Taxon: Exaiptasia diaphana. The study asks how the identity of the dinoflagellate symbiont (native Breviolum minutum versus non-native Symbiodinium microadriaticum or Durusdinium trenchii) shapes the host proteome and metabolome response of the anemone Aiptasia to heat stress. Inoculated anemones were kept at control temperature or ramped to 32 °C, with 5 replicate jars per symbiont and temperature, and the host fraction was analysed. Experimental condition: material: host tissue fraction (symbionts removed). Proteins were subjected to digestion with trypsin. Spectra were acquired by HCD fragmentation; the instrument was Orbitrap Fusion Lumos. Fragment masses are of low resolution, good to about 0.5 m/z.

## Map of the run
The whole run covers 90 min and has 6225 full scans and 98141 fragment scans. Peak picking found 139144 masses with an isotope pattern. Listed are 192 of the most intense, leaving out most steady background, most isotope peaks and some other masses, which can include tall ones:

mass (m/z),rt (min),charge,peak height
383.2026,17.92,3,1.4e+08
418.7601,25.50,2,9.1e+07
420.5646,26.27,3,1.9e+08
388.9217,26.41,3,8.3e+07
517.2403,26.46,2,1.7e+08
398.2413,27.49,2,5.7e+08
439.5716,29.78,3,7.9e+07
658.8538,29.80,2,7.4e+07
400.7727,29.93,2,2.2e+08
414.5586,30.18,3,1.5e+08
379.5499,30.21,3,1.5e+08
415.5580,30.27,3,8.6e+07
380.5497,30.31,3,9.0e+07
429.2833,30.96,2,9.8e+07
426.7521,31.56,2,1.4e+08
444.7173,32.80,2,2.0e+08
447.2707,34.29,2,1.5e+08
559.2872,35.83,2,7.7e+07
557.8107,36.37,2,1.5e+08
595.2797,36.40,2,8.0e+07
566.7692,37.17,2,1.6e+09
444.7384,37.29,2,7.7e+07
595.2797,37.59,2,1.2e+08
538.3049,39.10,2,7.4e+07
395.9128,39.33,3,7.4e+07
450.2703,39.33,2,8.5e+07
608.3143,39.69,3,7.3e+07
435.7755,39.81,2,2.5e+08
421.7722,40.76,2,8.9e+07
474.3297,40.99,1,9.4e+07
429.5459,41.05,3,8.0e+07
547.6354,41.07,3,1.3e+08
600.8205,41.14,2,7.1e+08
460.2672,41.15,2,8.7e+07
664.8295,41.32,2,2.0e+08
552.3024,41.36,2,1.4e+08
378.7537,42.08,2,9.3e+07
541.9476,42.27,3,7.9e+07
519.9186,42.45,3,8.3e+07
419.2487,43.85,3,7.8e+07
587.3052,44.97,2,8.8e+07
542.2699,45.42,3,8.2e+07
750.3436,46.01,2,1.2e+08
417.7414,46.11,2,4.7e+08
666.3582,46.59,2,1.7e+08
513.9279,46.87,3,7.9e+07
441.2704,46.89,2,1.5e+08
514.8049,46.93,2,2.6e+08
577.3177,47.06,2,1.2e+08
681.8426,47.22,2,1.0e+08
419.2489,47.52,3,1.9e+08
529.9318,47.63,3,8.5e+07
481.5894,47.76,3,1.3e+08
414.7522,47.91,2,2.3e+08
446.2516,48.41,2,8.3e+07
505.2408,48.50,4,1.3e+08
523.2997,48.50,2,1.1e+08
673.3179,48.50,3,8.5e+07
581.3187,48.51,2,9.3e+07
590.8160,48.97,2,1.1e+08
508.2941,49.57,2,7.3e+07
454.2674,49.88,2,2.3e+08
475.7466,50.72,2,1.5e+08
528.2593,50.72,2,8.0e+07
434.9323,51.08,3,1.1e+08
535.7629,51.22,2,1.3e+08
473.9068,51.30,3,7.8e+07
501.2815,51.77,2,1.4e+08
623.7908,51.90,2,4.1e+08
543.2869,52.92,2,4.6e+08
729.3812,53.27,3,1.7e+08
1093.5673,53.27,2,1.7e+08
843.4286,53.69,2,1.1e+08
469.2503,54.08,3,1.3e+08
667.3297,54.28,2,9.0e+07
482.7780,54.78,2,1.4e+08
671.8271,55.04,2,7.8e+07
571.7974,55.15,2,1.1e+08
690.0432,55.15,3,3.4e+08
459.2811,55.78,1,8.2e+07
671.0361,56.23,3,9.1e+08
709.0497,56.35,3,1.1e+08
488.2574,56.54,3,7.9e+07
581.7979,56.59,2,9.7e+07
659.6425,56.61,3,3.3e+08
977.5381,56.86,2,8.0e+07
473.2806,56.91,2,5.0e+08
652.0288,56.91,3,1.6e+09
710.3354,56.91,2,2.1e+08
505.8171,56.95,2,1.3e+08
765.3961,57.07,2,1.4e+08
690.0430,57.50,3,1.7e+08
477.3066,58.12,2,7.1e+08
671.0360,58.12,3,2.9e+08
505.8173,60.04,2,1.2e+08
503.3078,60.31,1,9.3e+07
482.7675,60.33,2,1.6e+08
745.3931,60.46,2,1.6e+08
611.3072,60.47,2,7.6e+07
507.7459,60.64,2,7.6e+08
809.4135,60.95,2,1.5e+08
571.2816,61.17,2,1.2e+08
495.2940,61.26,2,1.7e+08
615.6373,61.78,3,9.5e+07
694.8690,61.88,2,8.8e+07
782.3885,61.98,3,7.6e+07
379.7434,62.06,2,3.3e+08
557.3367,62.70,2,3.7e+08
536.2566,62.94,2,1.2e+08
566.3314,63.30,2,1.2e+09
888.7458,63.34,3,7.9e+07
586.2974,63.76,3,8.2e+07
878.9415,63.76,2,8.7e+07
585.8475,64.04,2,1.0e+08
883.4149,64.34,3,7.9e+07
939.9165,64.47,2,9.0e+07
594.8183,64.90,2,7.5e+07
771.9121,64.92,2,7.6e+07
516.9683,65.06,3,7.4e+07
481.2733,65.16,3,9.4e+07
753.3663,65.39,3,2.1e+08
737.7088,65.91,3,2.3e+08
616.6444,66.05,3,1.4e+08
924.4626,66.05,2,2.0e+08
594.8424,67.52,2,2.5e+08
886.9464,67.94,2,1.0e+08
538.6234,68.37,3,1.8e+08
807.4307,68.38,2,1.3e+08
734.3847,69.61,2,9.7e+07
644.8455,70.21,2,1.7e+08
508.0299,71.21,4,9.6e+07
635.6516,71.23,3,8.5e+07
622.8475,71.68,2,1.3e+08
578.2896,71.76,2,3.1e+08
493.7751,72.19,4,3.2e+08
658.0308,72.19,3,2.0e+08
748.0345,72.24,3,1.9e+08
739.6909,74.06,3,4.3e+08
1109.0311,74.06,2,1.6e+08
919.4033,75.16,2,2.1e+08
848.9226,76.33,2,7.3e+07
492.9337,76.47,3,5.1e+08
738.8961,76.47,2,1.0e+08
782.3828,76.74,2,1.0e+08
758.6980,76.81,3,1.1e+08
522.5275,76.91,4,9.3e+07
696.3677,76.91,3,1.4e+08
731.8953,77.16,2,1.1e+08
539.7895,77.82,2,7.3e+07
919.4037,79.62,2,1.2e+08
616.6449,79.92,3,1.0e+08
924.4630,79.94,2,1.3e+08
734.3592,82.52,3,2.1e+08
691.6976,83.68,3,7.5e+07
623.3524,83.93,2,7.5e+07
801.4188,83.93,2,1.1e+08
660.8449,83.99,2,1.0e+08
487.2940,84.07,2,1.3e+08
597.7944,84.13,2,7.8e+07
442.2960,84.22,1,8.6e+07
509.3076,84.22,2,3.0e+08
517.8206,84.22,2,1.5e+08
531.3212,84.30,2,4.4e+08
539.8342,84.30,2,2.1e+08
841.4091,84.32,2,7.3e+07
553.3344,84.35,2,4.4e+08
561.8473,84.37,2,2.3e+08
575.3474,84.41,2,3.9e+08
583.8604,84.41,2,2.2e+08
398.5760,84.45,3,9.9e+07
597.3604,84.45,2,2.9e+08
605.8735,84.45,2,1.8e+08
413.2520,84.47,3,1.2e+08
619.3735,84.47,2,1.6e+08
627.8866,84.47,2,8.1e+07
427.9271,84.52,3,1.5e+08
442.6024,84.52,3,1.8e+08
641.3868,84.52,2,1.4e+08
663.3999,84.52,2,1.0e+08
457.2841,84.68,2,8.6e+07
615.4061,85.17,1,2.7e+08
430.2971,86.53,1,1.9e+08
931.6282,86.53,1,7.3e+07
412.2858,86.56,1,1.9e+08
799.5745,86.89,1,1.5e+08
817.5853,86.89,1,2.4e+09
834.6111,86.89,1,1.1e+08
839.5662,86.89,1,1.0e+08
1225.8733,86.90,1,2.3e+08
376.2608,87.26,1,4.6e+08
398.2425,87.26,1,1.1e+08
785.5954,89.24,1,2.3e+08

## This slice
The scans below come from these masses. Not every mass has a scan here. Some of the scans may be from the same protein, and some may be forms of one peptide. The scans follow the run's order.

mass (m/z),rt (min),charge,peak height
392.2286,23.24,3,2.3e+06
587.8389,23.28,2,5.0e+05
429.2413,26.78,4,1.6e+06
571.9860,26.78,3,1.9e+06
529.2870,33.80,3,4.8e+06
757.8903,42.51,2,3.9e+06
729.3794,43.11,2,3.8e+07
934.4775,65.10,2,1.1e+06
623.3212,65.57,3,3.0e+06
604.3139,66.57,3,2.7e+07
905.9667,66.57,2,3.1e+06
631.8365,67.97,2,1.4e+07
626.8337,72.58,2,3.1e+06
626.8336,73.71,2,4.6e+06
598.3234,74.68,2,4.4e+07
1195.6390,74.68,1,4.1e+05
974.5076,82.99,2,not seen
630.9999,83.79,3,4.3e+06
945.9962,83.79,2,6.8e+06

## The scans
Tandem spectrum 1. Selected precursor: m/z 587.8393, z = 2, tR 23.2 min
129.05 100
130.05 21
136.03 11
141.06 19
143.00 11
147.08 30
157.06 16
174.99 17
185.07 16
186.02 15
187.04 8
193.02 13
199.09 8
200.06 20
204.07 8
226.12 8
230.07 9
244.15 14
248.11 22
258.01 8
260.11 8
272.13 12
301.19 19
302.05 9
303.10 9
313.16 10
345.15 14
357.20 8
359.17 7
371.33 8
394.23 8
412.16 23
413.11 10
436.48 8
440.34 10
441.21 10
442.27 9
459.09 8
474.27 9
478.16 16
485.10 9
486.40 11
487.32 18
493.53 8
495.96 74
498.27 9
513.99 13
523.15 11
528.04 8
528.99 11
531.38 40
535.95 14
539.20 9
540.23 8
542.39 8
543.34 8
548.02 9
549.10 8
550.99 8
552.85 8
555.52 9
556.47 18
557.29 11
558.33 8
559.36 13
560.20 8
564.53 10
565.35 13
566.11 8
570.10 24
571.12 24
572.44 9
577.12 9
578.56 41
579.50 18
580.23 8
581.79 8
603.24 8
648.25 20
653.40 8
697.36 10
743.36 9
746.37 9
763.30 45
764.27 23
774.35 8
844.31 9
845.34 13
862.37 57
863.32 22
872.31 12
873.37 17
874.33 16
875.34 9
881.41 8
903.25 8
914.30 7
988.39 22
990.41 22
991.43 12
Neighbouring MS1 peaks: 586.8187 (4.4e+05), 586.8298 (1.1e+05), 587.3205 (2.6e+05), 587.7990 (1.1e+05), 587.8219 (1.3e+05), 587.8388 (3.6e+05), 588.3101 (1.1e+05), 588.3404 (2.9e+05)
Possible sequences:
1) LAKVDAVTETK	99%
Protein: Protein disulfide-isomerase (A0A913X8F3)
What each peak is: 147.08 (y1); 248.11 (y2); 478.16 (y4); 648.25 (y6); 763.30 (y7); 862.37 (y8); 990.41 (y9); 495.96 (y9^2+); 531.38 (y10^2+); 185.07 (b2); 313.16 (b3); 412.16 (b4); 697.36 (b7); 129.05 (y1-18); 230.07 (y2-18); 359.17 (y3-18); 845.34 (y8-17); 394.23 (b4-18); 580.23 (b6-18); 157.06 (a2); 578.56 (prec-18^2+); 764.27 (y7 M+1); 863.32 (y8 M+1); 991.43 (y9 M+1)

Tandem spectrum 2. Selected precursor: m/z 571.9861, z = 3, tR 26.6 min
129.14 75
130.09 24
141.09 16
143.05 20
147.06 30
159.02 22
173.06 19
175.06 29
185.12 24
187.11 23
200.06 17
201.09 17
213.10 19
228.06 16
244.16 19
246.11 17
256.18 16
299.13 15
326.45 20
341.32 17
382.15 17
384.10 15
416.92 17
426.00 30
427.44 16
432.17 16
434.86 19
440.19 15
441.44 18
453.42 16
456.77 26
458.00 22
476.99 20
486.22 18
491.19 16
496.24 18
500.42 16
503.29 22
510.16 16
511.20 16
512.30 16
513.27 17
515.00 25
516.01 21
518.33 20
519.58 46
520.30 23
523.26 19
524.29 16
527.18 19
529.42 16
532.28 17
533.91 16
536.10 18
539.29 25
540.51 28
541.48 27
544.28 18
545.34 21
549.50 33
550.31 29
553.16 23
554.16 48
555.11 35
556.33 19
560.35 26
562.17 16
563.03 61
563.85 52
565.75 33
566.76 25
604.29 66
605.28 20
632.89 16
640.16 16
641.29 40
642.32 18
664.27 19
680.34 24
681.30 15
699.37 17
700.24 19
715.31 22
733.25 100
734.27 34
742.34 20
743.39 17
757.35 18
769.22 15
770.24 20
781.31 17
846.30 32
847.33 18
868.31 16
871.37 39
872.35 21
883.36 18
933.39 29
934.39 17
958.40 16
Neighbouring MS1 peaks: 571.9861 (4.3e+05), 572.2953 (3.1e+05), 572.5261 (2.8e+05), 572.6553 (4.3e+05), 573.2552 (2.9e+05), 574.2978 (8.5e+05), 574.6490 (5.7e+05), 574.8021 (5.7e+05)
Possible sequences:
1) KKTGPPATSLETADAVK	99%
Protein: Protein disulfide-isomerase (A0A913X8F3)
What each peak is: 147.06 (y1); 246.11 (y2); 432.17 (y4); 503.29 (y5); 604.29 (y6); 733.25 (y7); 846.30 (y8); 933.39 (y9); 129.14 (b2^2+); 512.30 (b5); 680.34 (b7); 781.31 (b8); 868.31 (b9); 434.86 (b9^2+); 491.19 (b10^2+); 699.37 (b14^2+); 228.06 (y2-18); 299.13 (y3-18); 486.22 (y5-17); 715.31 (y7-18); 605.28 (y6 M+1); 734.27 (y7 M+1); 847.33 (y8 M+1); 934.39 (y9 M+1)

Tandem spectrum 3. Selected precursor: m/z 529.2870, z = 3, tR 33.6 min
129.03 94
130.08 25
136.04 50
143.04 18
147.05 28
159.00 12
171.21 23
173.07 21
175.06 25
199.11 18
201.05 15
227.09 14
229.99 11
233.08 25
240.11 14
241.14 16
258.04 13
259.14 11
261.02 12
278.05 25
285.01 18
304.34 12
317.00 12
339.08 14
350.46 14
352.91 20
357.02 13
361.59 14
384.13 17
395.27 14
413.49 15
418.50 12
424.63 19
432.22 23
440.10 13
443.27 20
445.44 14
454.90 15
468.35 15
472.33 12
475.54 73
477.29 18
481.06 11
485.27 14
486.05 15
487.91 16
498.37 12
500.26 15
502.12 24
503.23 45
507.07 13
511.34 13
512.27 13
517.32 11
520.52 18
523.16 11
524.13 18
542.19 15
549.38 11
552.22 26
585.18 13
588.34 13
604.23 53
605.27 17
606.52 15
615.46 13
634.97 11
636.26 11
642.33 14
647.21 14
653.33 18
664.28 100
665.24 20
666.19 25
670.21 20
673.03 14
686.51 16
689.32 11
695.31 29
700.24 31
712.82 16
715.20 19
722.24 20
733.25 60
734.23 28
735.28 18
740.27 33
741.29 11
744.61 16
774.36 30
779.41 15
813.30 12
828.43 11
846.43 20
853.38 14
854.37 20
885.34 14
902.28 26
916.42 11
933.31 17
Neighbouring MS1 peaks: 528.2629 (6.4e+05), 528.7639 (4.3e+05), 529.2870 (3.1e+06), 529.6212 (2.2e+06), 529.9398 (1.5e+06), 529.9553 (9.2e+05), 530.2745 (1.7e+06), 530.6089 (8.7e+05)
Against scan 2, this peptide measures about 128.10 Da lighter. Shared peaks include scan 2's y1, y4, y5, y6, y7, y8 and y9. Shifted by that mass: that scan's b5 to 384.13 (b4 here), b7 to 552.22 (b6 here), b8 to 653.33 (b7 here), b9 to 740.27 (b8 here).
Possible sequences:
1) KTGPPATSLETADAVK	99%
Protein: Protein disulfide-isomerase (A0A913X8F3)
What each peak is: 147.05 (y1); 432.22 (y4); 503.23 (y5); 604.23 (y6); 733.25 (y7); 846.43 (y8); 933.31 (y9); 229.99 (b2); 384.13 (b4); 552.22 (b6); 653.33 (b7); 740.27 (b8); 853.38 (b9); 542.19 (b11^2+); 129.03 (y1-18); 636.26 (b7-17); 605.27 (y6 M+1); 734.23 (y7 M+1); 741.29 (b8 M+1)

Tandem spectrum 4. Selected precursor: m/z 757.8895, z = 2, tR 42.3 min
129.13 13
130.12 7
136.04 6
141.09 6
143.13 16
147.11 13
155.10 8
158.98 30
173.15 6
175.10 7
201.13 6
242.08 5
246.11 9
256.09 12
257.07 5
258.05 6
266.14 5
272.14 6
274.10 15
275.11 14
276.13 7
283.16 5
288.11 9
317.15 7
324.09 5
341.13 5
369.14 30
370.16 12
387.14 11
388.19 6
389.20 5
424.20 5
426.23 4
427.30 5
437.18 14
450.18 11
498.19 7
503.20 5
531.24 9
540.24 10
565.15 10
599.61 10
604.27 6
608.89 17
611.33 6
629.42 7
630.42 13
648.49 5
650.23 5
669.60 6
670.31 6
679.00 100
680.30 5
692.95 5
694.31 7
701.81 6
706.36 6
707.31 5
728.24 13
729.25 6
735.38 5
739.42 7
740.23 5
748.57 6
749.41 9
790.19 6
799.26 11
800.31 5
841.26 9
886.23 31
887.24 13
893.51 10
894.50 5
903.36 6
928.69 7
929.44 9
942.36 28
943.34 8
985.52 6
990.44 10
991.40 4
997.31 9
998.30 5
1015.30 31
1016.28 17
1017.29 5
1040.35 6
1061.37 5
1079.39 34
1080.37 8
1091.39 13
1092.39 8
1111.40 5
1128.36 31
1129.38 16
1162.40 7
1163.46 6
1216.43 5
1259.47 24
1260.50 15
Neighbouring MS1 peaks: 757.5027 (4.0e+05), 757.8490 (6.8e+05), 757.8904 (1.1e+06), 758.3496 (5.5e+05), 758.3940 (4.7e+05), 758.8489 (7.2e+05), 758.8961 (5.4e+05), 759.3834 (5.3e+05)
Against scan 3, this peptide measures about 71.07 Da lighter. Recurring here: scan 3's y1, y5 and y6. Shifted by that mass: scan 3's b2 to 158.98.
Possible sequences:
1) TGPPATSLE[Carbamidomethyl]TADAVK	90%
Protein: Protein disulfide-isomerase (A0A913X8F3)
What each peak is: 147.11 (y1); 246.11 (y2); 317.15 (y3); 503.20 (y5); 604.27 (y6); 790.19 (y7); 903.36 (y8); 990.44 (y9); 1091.39 (y10); 1162.40 (y11); 1259.47 (y12); 630.42 (y12^2+); 679.00 (y13^2+); 158.98 (b2); 256.09 (b3); 424.20 (b5); 129.13 (y1-18); 141.09 (b2-18); 991.40 (y9 M+1); 1092.39 (y10 M+1); 1163.46 (y11 M+1); 1260.50 (y12 M+1)

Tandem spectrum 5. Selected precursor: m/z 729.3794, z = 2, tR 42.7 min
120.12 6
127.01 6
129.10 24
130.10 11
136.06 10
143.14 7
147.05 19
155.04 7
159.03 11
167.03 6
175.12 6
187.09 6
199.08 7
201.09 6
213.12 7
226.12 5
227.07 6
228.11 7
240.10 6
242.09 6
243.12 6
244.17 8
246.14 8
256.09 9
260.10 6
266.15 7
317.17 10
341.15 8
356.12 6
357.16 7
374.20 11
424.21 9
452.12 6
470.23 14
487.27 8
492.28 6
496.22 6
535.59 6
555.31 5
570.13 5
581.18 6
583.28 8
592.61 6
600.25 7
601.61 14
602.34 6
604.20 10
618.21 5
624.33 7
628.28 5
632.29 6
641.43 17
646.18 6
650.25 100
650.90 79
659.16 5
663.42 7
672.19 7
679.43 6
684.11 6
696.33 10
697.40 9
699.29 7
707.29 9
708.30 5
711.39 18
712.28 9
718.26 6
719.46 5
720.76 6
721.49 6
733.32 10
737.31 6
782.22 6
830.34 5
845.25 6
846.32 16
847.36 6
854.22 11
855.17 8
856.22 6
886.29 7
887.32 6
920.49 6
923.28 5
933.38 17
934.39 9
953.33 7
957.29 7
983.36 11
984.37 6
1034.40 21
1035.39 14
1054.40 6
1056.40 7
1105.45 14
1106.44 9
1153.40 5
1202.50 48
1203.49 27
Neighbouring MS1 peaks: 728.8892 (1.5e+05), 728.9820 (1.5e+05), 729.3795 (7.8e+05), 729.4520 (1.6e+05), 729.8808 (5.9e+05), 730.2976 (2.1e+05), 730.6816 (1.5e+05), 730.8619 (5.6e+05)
Compared with scan 4, this peptide measures about 57.02 Da lighter. The peaks in common include that scan's b2, b3, y1, y2, y3 and y6. Shifted by that mass: scan 4's y7 to 733.32, y8 to 846.32, y9 to 933.38, y10 to 1034.40, y11 to 1105.45.
Possible sequences:
1) TGPPATSLETADAVK	99%
Protein: Protein disulfide-isomerase (A0A913X8F3)
What each peak is: 147.05 (y1); 246.14 (y2); 317.17 (y3); 604.20 (y6); 733.32 (y7); 846.32 (y8); 933.38 (y9); 1034.40 (y10); 1105.45 (y11); 1202.50 (y12); 601.61 (y12^2+); 650.25 (y13^2+); 159.03 (b2); 256.09 (b3); 854.22 (b9); 641.43 (y13-18^2+); 707.29 (b8-18); 424.21 (b5 or y8^2+); 708.30 (b8-18 M+1); 847.36 (y8 M+1); 855.17 (b9 M+1); 934.39 (y9 M+1); 1035.39 (y10 M+1); 1106.44 (y11 M+1); 1203.49 (y12 M+1)

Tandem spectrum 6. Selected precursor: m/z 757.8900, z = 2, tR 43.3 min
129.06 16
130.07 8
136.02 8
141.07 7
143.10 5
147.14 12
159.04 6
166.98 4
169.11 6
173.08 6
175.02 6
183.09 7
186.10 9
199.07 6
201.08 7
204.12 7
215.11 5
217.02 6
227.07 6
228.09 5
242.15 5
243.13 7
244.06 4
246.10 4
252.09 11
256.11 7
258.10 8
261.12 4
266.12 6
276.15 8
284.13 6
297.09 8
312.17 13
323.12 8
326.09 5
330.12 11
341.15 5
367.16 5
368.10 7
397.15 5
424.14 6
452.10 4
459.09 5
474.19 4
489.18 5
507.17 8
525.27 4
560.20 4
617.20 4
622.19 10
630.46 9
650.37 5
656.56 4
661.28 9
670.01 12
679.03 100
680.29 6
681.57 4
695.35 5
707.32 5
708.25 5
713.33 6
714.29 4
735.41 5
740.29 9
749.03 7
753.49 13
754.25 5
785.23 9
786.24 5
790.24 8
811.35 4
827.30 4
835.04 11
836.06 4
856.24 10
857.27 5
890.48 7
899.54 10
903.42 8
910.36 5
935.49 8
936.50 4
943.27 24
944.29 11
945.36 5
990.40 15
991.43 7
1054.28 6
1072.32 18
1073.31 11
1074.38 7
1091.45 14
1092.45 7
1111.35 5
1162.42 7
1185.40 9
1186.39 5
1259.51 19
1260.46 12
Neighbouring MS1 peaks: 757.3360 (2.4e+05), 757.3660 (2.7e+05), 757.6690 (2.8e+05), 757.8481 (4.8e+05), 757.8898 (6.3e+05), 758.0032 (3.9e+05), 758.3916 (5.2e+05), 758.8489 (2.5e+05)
The same precursor as scan 4. A modification may sit on another residue here, which would move the fragments between the two sites. Recurring here: that scan's y7, y8, y9, y10, y11, y12, y12^2+ and y13^2+.
Possible sequences:
1) TGPPATSLETAD[Carbamidomethyl]AVK	70%
Protein: Protein disulfide-isomerase (A0A913X8F3), if the peptide is right
What each peak is: 147.14 (y1); 246.10 (y2); 489.18 (y4); 560.20 (y5); 661.28 (y6); 790.24 (y7); 903.42 (y8); 990.40 (y9); 1091.45 (y10); 1162.42 (y11); 1259.51 (y12); 630.46 (y12^2+); 679.03 (y13^2+); 159.04 (b2); 256.11 (b3); 424.14 (b5); 525.27 (b6); 129.06 (y1-18); 670.01 (y13-18^2+); 141.07 (b2-18); 507.17 (b6-18); 991.43 (y9 M+1); 1092.45 (y10 M+1); 1260.46 (y12 M+1)

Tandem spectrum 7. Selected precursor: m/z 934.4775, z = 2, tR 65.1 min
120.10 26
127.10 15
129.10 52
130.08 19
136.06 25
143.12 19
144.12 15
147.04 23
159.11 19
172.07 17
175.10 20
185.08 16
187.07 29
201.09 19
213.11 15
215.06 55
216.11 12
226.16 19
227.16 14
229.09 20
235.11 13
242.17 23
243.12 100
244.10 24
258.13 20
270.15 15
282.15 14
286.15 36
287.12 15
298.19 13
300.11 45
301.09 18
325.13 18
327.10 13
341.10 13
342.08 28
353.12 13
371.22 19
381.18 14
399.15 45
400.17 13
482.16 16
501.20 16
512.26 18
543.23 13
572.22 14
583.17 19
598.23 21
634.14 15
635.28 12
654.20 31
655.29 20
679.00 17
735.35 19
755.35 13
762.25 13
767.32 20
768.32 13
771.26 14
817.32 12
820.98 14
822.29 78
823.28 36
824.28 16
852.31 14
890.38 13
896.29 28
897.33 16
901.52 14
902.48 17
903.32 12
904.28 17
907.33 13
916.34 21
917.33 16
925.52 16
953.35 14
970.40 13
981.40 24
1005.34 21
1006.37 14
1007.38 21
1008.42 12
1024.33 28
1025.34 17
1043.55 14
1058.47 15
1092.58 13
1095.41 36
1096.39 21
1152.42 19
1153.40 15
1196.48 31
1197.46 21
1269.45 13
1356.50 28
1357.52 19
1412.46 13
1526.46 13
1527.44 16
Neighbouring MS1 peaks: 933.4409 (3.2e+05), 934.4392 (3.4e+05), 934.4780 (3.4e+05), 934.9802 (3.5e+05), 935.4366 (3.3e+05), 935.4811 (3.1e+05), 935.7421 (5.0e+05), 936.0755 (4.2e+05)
Possible sequences:
1) EVAVIGFFAD[Carbamidomethyl]KESEAAK	65%
Protein: Protein disulfide-isomerase (A0A913X8F3), if the peptide is right
What each peak is: 147.04 (y1); 634.14 (y6); 762.25 (y7); 1005.34 (y9); 1152.42 (y10); 1356.50 (y12); 679.00 (y12^2+); 735.35 (y13^2+); 229.09 (b2); 300.11 (b3); 399.15 (b4); 512.26 (b5); 129.10 (y1-18); 282.15 (b3-18); 381.18 (b4-18); 371.22 (a4); 201.09 (a2 or y2-17); 916.34 (y8-18 or b9-18); 925.52 (prec-18^2+); 120.10 (imm F); 1006.37 (y9 M+1); 1153.40 (y10 M+1); 1357.52 (y12 M+1)

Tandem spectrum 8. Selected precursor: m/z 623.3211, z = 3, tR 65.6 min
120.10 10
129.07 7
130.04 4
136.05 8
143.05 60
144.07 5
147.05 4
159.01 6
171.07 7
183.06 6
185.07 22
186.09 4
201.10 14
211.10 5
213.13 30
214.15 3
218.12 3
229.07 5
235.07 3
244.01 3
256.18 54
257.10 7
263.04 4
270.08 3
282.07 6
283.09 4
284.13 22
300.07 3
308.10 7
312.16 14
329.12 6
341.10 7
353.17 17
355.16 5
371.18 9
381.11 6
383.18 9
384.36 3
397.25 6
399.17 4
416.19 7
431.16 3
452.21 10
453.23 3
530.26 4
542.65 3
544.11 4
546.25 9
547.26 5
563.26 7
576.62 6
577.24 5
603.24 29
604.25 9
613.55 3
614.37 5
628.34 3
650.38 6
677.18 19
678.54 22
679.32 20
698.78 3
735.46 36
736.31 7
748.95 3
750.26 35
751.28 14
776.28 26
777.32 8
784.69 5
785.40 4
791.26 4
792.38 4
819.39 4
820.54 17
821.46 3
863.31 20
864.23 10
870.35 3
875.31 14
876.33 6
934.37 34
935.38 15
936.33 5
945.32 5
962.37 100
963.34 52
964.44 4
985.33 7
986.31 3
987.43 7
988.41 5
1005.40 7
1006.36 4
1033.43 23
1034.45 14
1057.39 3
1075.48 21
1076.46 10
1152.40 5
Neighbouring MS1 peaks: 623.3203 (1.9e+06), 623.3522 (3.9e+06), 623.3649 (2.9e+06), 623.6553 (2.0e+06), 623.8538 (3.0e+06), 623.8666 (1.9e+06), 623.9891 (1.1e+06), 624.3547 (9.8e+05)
Possible sequences:
1) EVAVIGFFADKE[Carbamidomethyl]SEAAK	50%
2) EVAVIGFFADKESE[Carbamidomethyl]AAK	10%
3) EVAVIGFFADK[Carbamidomethyl]ESEAAK	10%
Protein: Protein disulfide-isomerase (A0A913X8F3), if the peptide is right
What each peak is (top candidate): 147.05 (y1); 218.12 (y2); 819.39 (y7); 312.16 (y8^3+); 1005.40 (y9); 1152.40 (y10); 650.38 (y11^2+); 678.54 (y12^2+); 735.46 (y13^2+); 820.54 (y15^2+); 229.07 (b2); 300.07 (b3); 399.17 (b4); 863.31 (b8); 282.07 (b3-18); 381.11 (b4-18); 371.18 (a4); 201.10 (a2 or y2-17); 934.37 (y8 or b9); 120.10 (imm F); 864.23 (b8 M+1); 1006.36 (y9 M+1)

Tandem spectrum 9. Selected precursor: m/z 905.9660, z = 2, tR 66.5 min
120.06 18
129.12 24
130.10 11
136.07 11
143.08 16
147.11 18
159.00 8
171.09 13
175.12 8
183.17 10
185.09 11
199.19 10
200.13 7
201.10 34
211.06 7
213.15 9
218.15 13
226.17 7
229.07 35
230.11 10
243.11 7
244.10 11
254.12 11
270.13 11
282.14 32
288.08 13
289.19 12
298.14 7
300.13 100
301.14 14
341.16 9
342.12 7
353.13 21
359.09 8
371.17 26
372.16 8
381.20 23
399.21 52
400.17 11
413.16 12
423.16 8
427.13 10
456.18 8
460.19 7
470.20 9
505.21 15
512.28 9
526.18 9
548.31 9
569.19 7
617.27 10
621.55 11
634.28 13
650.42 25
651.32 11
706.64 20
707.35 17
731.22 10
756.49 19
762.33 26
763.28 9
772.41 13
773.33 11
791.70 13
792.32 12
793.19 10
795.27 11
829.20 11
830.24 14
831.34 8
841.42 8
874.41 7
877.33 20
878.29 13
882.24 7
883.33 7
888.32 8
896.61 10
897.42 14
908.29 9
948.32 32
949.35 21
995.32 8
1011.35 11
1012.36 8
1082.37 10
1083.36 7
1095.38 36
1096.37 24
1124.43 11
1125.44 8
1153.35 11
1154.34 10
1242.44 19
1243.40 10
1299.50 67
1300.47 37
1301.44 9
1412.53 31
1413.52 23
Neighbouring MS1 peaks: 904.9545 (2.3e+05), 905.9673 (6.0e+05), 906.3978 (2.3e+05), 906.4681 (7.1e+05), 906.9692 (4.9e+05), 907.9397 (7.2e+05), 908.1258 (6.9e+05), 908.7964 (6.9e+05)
Possible sequences:
1) EVAVIGFFADKESEAAK	99%
Protein: Protein disulfide-isomerase (A0A913X8F3)
What each peak is: 147.11 (y1); 218.15 (y2); 505.21 (y5); 634.28 (y6); 762.33 (y7); 877.33 (y8); 948.32 (y9); 1095.38 (y10); 548.31 (y10^2+); 1242.44 (y11); 1299.50 (y12); 650.42 (y12^2+); 1412.53 (y13); 756.49 (y14^2+); 841.42 (y16^2+); 229.07 (b2); 300.13 (b3); 399.21 (b4); 512.28 (b5); 569.19 (b6); 617.27 (y6-17); 211.06 (b2-18); 282.14 (b3-18); 381.20 (b4-18); 201.10 (a2); 371.17 (a4); 120.06 (imm F); 400.17 (b4 M+1); 763.28 (y7 M+1); 878.29 (y8 M+1); 949.35 (y9 M+1); 1096.37 (y10 M+1); 1243.40 (y11 M+1); 1300.47 (y12 M+1); 1413.52 (y13 M+1)

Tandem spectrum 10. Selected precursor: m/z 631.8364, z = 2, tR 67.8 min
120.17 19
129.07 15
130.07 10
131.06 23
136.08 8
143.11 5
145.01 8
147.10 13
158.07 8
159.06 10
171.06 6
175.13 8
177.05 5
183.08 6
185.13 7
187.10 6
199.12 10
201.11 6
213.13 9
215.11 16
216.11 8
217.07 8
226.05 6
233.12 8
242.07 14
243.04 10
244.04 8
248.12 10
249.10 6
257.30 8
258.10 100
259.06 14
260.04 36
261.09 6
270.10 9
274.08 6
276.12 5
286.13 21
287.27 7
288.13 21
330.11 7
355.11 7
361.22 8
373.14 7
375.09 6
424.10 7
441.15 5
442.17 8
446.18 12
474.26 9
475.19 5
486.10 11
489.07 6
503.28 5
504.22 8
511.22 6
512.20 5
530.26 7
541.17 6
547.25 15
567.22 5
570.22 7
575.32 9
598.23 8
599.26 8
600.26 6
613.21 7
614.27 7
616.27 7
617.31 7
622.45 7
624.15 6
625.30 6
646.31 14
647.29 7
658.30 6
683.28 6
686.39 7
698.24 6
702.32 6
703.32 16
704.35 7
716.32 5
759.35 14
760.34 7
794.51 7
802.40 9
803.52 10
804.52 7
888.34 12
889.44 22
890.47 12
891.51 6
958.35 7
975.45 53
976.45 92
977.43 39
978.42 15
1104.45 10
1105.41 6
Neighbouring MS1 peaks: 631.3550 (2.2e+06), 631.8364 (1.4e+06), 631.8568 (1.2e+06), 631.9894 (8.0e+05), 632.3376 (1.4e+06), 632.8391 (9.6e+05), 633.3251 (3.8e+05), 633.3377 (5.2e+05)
Possible sequences:
1) [Carbamidomethyl]-TESEIVTWLK	55%
2) TE[Carbamidomethyl]SEIVTWLK	25%
Protein: Protein disulfide-isomerase (A0A913X8F3), if the peptide is right
What each peak is (top candidate): 147.10 (y1); 446.18 (y3); 547.25 (y4); 646.31 (y5); 759.35 (y6); 888.34 (y7); 975.45 (y8); 1104.45 (y9); 288.13 (b2); 375.09 (b3); 504.22 (b4); 716.32 (b6); 129.07 (y1-18); 242.07 (y2-18); 530.26 (y4-17); 270.10 (b2-18); 486.10 (b4-18); 599.26 (b5-18); 698.24 (b6-18); 131.06 (a1); 260.04 (a2 or y2); 647.29 (y5 M+1); 760.34 (y6 M+1); 1105.41 (y9 M+1)

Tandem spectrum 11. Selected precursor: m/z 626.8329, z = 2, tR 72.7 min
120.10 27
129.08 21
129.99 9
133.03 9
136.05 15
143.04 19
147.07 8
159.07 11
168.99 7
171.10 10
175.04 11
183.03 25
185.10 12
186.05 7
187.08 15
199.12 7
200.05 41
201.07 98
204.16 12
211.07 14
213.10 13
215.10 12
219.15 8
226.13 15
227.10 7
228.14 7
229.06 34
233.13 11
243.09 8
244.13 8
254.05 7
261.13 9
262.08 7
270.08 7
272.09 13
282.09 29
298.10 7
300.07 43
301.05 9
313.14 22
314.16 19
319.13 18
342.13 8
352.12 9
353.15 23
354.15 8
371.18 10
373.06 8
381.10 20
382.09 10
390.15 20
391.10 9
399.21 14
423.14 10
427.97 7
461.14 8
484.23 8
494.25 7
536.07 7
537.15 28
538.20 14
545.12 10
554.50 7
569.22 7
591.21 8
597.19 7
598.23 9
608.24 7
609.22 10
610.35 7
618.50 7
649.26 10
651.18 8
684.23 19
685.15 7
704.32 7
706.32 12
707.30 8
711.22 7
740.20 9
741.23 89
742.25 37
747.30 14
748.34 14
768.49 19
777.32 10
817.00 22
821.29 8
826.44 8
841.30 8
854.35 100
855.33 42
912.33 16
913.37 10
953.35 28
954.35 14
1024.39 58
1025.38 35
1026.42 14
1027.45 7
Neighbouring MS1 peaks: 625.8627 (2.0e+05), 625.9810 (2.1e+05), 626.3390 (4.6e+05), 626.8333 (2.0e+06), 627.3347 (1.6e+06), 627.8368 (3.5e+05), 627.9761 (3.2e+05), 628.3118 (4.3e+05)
Compared with scan 9, the neutral mass is about 558.27 Da lighter. Recurring here: scan 9's b2, b3, b4, b6 and y1. Shifted by that mass: that scan's y8 to 319.13 (y2 here), y9 to 390.15 (y3 here), y10 to 537.15 (y4 here), y11 to 684.23 (y5 here), y12 to 741.23 (y6 here).
Possible sequences:
1) EVAVIGFFAD[Carbamidomethyl]K	70%
2) EVAVIGFFADK[Carbamidomethyl]	5%
Protein: Protein disulfide-isomerase (A0A913X8F3), if the peptide is right
What each peak is (top candidate): 147.07 (y1); 319.13 (y2); 390.15 (y3); 537.15 (y4); 684.23 (y5); 741.23 (y6); 854.35 (y7); 953.35 (y8); 1024.39 (y9); 229.06 (b2); 300.07 (b3); 399.21 (b4); 569.22 (b6); 373.06 (y3-17); 211.07 (b2-18); 282.09 (b3-18); 381.10 (b4-18); 494.25 (b5-18); 201.07 (a2); 272.09 (a3); 484.23 (a5); 371.18 (y6^2+ or a4); 120.10 (imm F); 685.15 (y5 M+1); 742.25 (y6 M+1); 855.33 (y7 M+1); 954.35 (y8 M+1); 1025.38 (y9 M+1)

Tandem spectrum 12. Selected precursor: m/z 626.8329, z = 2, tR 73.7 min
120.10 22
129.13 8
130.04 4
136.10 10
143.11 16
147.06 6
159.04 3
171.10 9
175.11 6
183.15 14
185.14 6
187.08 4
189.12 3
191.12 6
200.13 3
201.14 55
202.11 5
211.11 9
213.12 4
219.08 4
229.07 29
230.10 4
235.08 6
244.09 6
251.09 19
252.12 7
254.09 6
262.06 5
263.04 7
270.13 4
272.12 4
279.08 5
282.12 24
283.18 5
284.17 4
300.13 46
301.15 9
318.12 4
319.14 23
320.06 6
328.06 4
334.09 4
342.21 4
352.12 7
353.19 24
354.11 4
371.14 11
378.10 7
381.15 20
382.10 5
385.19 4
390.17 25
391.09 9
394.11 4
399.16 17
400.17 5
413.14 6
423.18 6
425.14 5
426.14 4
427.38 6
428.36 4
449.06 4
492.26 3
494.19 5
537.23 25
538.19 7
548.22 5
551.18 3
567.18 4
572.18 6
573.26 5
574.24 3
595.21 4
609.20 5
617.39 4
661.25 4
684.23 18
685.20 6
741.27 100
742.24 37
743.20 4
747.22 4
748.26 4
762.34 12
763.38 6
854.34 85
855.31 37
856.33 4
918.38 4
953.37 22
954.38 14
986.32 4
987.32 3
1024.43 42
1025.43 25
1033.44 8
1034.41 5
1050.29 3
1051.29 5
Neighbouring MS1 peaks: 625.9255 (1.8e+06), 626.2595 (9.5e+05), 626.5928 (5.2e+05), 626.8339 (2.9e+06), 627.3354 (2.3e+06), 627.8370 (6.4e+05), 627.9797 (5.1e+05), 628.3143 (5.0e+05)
Compared with scan 9, the neutral mass is about 558.27 Da lighter. The peaks in common include scan 9's b2, b3, b4 and y1. Moved by the same mass: that scan's y8 to 319.14 (y2 here), y9 to 390.17 (y3 here), y10 to 537.23 (y4 here), y11 to 684.23 (y5 here), y12 to 741.27 (y6 here).
Possible sequences:
1) EVAVIGFFAD[Carbamidomethyl]K	75%
Protein: Protein disulfide-isomerase (A0A913X8F3), if the peptide is right
What each peak is: 147.06 (y1); 319.14 (y2); 390.17 (y3); 537.23 (y4); 684.23 (y5); 741.27 (y6); 854.34 (y7); 953.37 (y8); 1024.43 (y9); 229.07 (b2); 300.13 (b3); 399.16 (b4); 129.13 (y1-18); 211.11 (b2-18); 282.12 (b3-18); 381.15 (b4-18); 494.19 (b5-18); 551.18 (b6-18); 201.14 (a2); 272.12 (a3); 371.14 (a4 or y6^2+); 120.10 (imm F); 382.10 (b4-18 M+1); 391.09 (y3 M+1); 400.17 (b4 M+1); 538.19 (y4 M+1); 685.20 (y5 M+1); 742.24 (y6 M+1); 855.31 (y7 M+1); 954.38 (y8 M+1); 1025.43 (y9 M+1)

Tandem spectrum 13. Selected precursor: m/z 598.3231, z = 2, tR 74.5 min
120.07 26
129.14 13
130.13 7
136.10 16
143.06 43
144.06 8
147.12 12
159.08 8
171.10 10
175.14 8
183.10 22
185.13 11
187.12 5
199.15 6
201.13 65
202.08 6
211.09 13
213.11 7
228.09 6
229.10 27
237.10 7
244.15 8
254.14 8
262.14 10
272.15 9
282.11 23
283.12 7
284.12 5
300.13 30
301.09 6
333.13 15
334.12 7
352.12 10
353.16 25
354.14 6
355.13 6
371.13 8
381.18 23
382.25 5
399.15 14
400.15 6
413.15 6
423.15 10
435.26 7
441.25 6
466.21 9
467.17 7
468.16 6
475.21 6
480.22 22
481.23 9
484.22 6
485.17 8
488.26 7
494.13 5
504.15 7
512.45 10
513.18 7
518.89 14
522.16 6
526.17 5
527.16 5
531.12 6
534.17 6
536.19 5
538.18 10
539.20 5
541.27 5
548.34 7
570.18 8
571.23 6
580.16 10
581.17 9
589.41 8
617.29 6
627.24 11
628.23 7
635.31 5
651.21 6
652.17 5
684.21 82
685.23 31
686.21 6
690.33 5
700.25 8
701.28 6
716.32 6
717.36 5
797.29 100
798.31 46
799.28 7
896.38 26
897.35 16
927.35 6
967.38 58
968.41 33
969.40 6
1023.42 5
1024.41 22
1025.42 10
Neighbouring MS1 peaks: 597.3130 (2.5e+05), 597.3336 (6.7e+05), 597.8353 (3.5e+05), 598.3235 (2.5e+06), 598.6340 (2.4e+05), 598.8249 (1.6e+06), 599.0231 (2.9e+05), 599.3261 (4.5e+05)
Relative to scan 9, the neutral mass is about 615.29 Da lighter. Shared peaks include that scan's b2, b3, b4 and y1. Shifted by that mass: that scan's y8 to 262.14 (y2 here), y9 to 333.13 (y3 here), y10 to 480.22 (y4 here), y11 to 627.24 (y5 here), y12 to 684.21 (y6 here).
Possible sequences:
1) EVAVIGFFADK	99%
Protein: Protein disulfide-isomerase (A0A913X8F3)
What each peak is: 147.12 (y1); 262.14 (y2); 333.13 (y3); 480.22 (y4); 627.24 (y5); 684.21 (y6); 797.29 (y7); 896.38 (y8); 967.38 (y9); 229.10 (b2); 300.13 (b3); 399.15 (b4); 716.32 (b7); 244.15 (y2-18); 211.09 (b2-18); 282.11 (b3-18); 381.18 (b4-18); 494.13 (b5-18); 201.13 (a2); 272.15 (a3); 371.13 (a4); 541.27 (a6); 589.41 (prec-18^2+); 120.07 (imm F); 382.25 (b4-18 M+1); 481.23 (y4 M+1); 685.23 (y6 M+1); 798.31 (y7 M+1); 897.35 (y8 M+1); 968.41 (y9 M+1)

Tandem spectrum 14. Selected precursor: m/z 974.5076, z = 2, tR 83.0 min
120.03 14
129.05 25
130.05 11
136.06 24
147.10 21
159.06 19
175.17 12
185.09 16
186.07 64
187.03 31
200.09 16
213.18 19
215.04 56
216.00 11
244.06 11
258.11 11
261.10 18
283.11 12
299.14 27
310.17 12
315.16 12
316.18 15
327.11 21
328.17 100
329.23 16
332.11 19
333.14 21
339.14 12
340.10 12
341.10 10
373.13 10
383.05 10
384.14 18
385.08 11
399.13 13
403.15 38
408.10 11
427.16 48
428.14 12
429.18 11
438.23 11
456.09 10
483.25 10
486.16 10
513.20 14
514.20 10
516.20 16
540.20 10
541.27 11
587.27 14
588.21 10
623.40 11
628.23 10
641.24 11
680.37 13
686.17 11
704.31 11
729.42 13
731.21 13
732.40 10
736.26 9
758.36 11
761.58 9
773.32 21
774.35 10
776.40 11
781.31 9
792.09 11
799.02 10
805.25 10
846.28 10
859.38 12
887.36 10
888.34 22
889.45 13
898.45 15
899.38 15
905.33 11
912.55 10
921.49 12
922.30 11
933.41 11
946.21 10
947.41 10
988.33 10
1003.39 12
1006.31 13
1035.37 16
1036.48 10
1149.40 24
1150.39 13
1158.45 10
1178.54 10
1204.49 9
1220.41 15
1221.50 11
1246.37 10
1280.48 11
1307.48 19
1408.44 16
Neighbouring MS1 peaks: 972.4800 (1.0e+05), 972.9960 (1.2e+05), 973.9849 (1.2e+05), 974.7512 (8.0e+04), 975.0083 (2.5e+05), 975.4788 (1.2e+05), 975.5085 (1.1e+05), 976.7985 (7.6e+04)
Possible sequences:
1) DVLVLTSANFDE[Carbamidomethyl]AIAANK	85%
2) DVLVLTSANFD[Carbamidomethyl]EAIAANK	5%
Protein: Protein disulfide-isomerase (A0A913X8F3)
What each peak is (top candidate): 147.10 (y1); 261.10 (y2); 332.11 (y3); 403.15 (y4); 516.20 (y5); 587.27 (y6); 773.32 (y7); 888.34 (y8); 1035.37 (y9); 1149.40 (y10); 1220.41 (y11); 1307.48 (y12); 1408.44 (y13); 215.04 (b2); 328.17 (b3); 427.16 (b4); 540.20 (b5); 641.24 (b6); 129.05 (y1-18); 244.06 (y2-17); 310.17 (b3-18); 781.31 (b8-18); 1158.45 (b11-17); 399.13 (a4); 120.03 (imm F); 428.14 (b4 M+1); 774.35 (y7 M+1); 889.45 (y8 M+1); 1036.48 (y9 M+1); 1150.39 (y10 M+1); 1221.50 (y11 M+1)

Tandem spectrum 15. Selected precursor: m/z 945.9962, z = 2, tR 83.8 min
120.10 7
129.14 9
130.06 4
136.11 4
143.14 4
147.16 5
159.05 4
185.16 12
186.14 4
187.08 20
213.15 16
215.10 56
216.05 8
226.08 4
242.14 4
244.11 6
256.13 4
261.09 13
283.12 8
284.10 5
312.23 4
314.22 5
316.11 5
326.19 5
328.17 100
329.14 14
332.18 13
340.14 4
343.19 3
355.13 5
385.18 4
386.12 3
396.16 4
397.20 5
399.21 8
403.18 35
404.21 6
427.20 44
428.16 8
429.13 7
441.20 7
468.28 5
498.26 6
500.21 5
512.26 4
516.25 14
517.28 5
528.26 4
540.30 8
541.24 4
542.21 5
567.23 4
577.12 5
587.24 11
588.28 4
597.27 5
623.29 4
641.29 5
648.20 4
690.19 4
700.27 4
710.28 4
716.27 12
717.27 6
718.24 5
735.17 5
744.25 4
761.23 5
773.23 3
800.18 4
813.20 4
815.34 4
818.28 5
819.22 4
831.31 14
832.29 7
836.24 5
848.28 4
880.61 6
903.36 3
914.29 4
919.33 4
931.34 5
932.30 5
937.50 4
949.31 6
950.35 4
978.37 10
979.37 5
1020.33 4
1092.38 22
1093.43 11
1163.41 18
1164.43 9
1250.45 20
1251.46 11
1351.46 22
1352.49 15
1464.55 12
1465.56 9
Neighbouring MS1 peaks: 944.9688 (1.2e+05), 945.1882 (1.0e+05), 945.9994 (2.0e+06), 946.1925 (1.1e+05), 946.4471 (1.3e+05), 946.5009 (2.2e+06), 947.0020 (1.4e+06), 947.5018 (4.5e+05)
Relative to scan 14, this peptide measures about 57.02 Da lighter. Shared peaks include scan 14's b5, b6, y1, y2, y3, y4, y5 and y6. Moved by the same mass: scan 14's y7 to 716.27, y8 to 831.31, y9 to 978.37, y10 to 1092.38, y11 to 1163.41.
Possible sequences:
1) DVLVLTSANFDEAIAANK	99%
Protein: Protein disulfide-isomerase (A0A913X8F3)
What each peak is: 147.16 (y1); 261.09 (y2); 332.18 (y3); 403.18 (y4); 516.25 (y5); 587.24 (y6); 716.27 (y7); 831.31 (y8); 978.37 (y9); 1092.38 (y10); 1163.41 (y11); 1250.45 (y12); 1351.46 (y13); 1464.55 (y14); 215.10 (b2); 328.17 (b3); 427.20 (b4); 540.30 (b5); 641.29 (b6); 244.11 (y2-17); 385.18 (y4-18); 498.26 (y5-18); 623.29 (b6-18); 710.28 (b7-18); 187.08 (a2); 399.21 (a4); 512.26 (a5); 700.27 (a7); 120.10 (imm F); 404.21 (y4 M+1); 428.16 (b4 M+1); 517.28 (y5 M+1); 541.24 (b5 M+1); 588.28 (y6 M+1); 717.27 (y7 M+1); 832.29 (y8 M+1); 979.37 (y9 M+1); 1093.43 (y10 M+1); 1164.43 (y11 M+1); 1251.46 (y12 M+1); 1352.49 (y13 M+1); 1465.56 (y14 M+1)

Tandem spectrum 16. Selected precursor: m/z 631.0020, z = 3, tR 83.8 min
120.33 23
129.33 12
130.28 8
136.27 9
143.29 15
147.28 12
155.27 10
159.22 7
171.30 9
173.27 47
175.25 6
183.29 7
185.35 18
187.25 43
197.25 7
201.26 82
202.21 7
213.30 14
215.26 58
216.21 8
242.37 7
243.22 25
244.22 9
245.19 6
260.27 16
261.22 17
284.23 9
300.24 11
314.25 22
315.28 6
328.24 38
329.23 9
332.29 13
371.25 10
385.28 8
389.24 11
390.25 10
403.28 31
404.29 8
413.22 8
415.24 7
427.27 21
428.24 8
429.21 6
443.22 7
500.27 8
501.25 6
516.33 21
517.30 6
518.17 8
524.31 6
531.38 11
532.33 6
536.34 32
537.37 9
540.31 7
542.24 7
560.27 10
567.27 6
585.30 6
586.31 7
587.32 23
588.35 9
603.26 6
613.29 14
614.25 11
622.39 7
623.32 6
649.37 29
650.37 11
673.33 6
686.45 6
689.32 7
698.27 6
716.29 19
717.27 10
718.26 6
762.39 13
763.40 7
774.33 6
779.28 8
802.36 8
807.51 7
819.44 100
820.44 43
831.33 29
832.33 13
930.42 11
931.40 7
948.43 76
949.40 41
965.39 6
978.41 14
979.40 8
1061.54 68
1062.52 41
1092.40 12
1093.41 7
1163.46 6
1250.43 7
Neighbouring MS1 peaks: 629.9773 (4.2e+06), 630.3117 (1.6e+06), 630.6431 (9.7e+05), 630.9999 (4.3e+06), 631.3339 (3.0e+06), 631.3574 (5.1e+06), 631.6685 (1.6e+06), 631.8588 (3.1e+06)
Same neutral mass as scan 15, at another charge and at about the same time. Recurring here: that scan's y4, y5, y6, y7, y8, y9, y10 and y11.
Possible sequences:
1) DVLVLTSANFDEAIAANK	99%
Protein: Protein disulfide-isomerase (A0A913X8F3)
What each peak is: 261.22 (y2); 332.29 (y3); 403.28 (y4); 516.33 (y5); 587.32 (y6); 716.29 (y7); 831.33 (y8); 978.41 (y9); 1092.40 (y10); 1163.46 (y11); 215.26 (b2); 328.24 (b3); 427.27 (b4); 540.31 (b5); 243.22 (y2-18); 314.25 (y3-18); 385.28 (y4-18); 187.25 (a2); 300.24 (a3); 404.29 (y4 M+1); 428.24 (b4 M+1); 517.30 (y5 M+1); 717.27 (y7 M+1); 832.33 (y8 M+1); 979.40 (y9 M+1); 1093.41 (y10 M+1)

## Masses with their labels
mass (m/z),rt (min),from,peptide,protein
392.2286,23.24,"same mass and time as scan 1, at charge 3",LAKVDAVTETK,Protein disulfide-isomerase (A0A913X8F3)
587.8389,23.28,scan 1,LAKVDAVTETK,Protein disulfide-isomerase (A0A913X8F3)
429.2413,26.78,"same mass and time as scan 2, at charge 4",KKTGPPATSLETADAVK,Protein disulfide-isomerase (A0A913X8F3)
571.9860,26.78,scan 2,KKTGPPATSLETADAVK,Protein disulfide-isomerase (A0A913X8F3)
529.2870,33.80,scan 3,KTGPPATSLETADAVK,Protein disulfide-isomerase (A0A913X8F3)
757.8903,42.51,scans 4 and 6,TGPPATSLE[Carbamidomethyl]TADAVK,Protein disulfide-isomerase (A0A913X8F3)
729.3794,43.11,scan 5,TGPPATSLETADAVK,Protein disulfide-isomerase (A0A913X8F3)
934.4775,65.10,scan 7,EVAVIGFFAD[Carbamidomethyl]KESEAAK (uncertain),"Protein disulfide-isomerase (A0A913X8F3), if the peptide is right"
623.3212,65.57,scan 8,EVAVIGFFADKE[Carbamidomethyl]SEAAK (only a guess),"Protein disulfide-isomerase (A0A913X8F3), if the peptide is right"
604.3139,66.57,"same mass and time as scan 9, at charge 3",EVAVIGFFADKESEAAK,Protein disulfide-isomerase (A0A913X8F3)
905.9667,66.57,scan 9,EVAVIGFFADKESEAAK,Protein disulfide-isomerase (A0A913X8F3)
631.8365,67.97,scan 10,[Carbamidomethyl]-TESEIVTWLK (uncertain),"Protein disulfide-isomerase (A0A913X8F3), if the peptide is right"
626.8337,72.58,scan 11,EVAVIGFFAD[Carbamidomethyl]K (uncertain),"Protein disulfide-isomerase (A0A913X8F3), if the peptide is right"
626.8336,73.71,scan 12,EVAVIGFFAD[Carbamidomethyl]K (uncertain),"Protein disulfide-isomerase (A0A913X8F3), if the peptide is right"
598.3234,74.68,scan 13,EVAVIGFFADK,Protein disulfide-isomerase (A0A913X8F3)
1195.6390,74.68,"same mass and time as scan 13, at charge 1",EVAVIGFFADK,Protein disulfide-isomerase (A0A913X8F3)
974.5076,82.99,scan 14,DVLVLTSANFDE[Carbamidomethyl]AIAANK (site uncertain),Protein disulfide-isomerase (A0A913X8F3)
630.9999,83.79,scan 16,DVLVLTSANFDEAIAANK,Protein disulfide-isomerase (A0A913X8F3)
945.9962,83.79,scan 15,DVLVLTSANFDEAIAANK,Protein disulfide-isomerase (A0A913X8F3)

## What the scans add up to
- Scans 1, 2, 3, 4, 5, 9, 13, 14, 15 and 16: 7 peptides of Protein disulfide-isomerase (A0A913X8F3). These scans cover residues 25-42, 79-89, 128-144 and 150-166 of its 520 residues. Scans 6, 7, 8, 10, 11 and 12 may belong here too.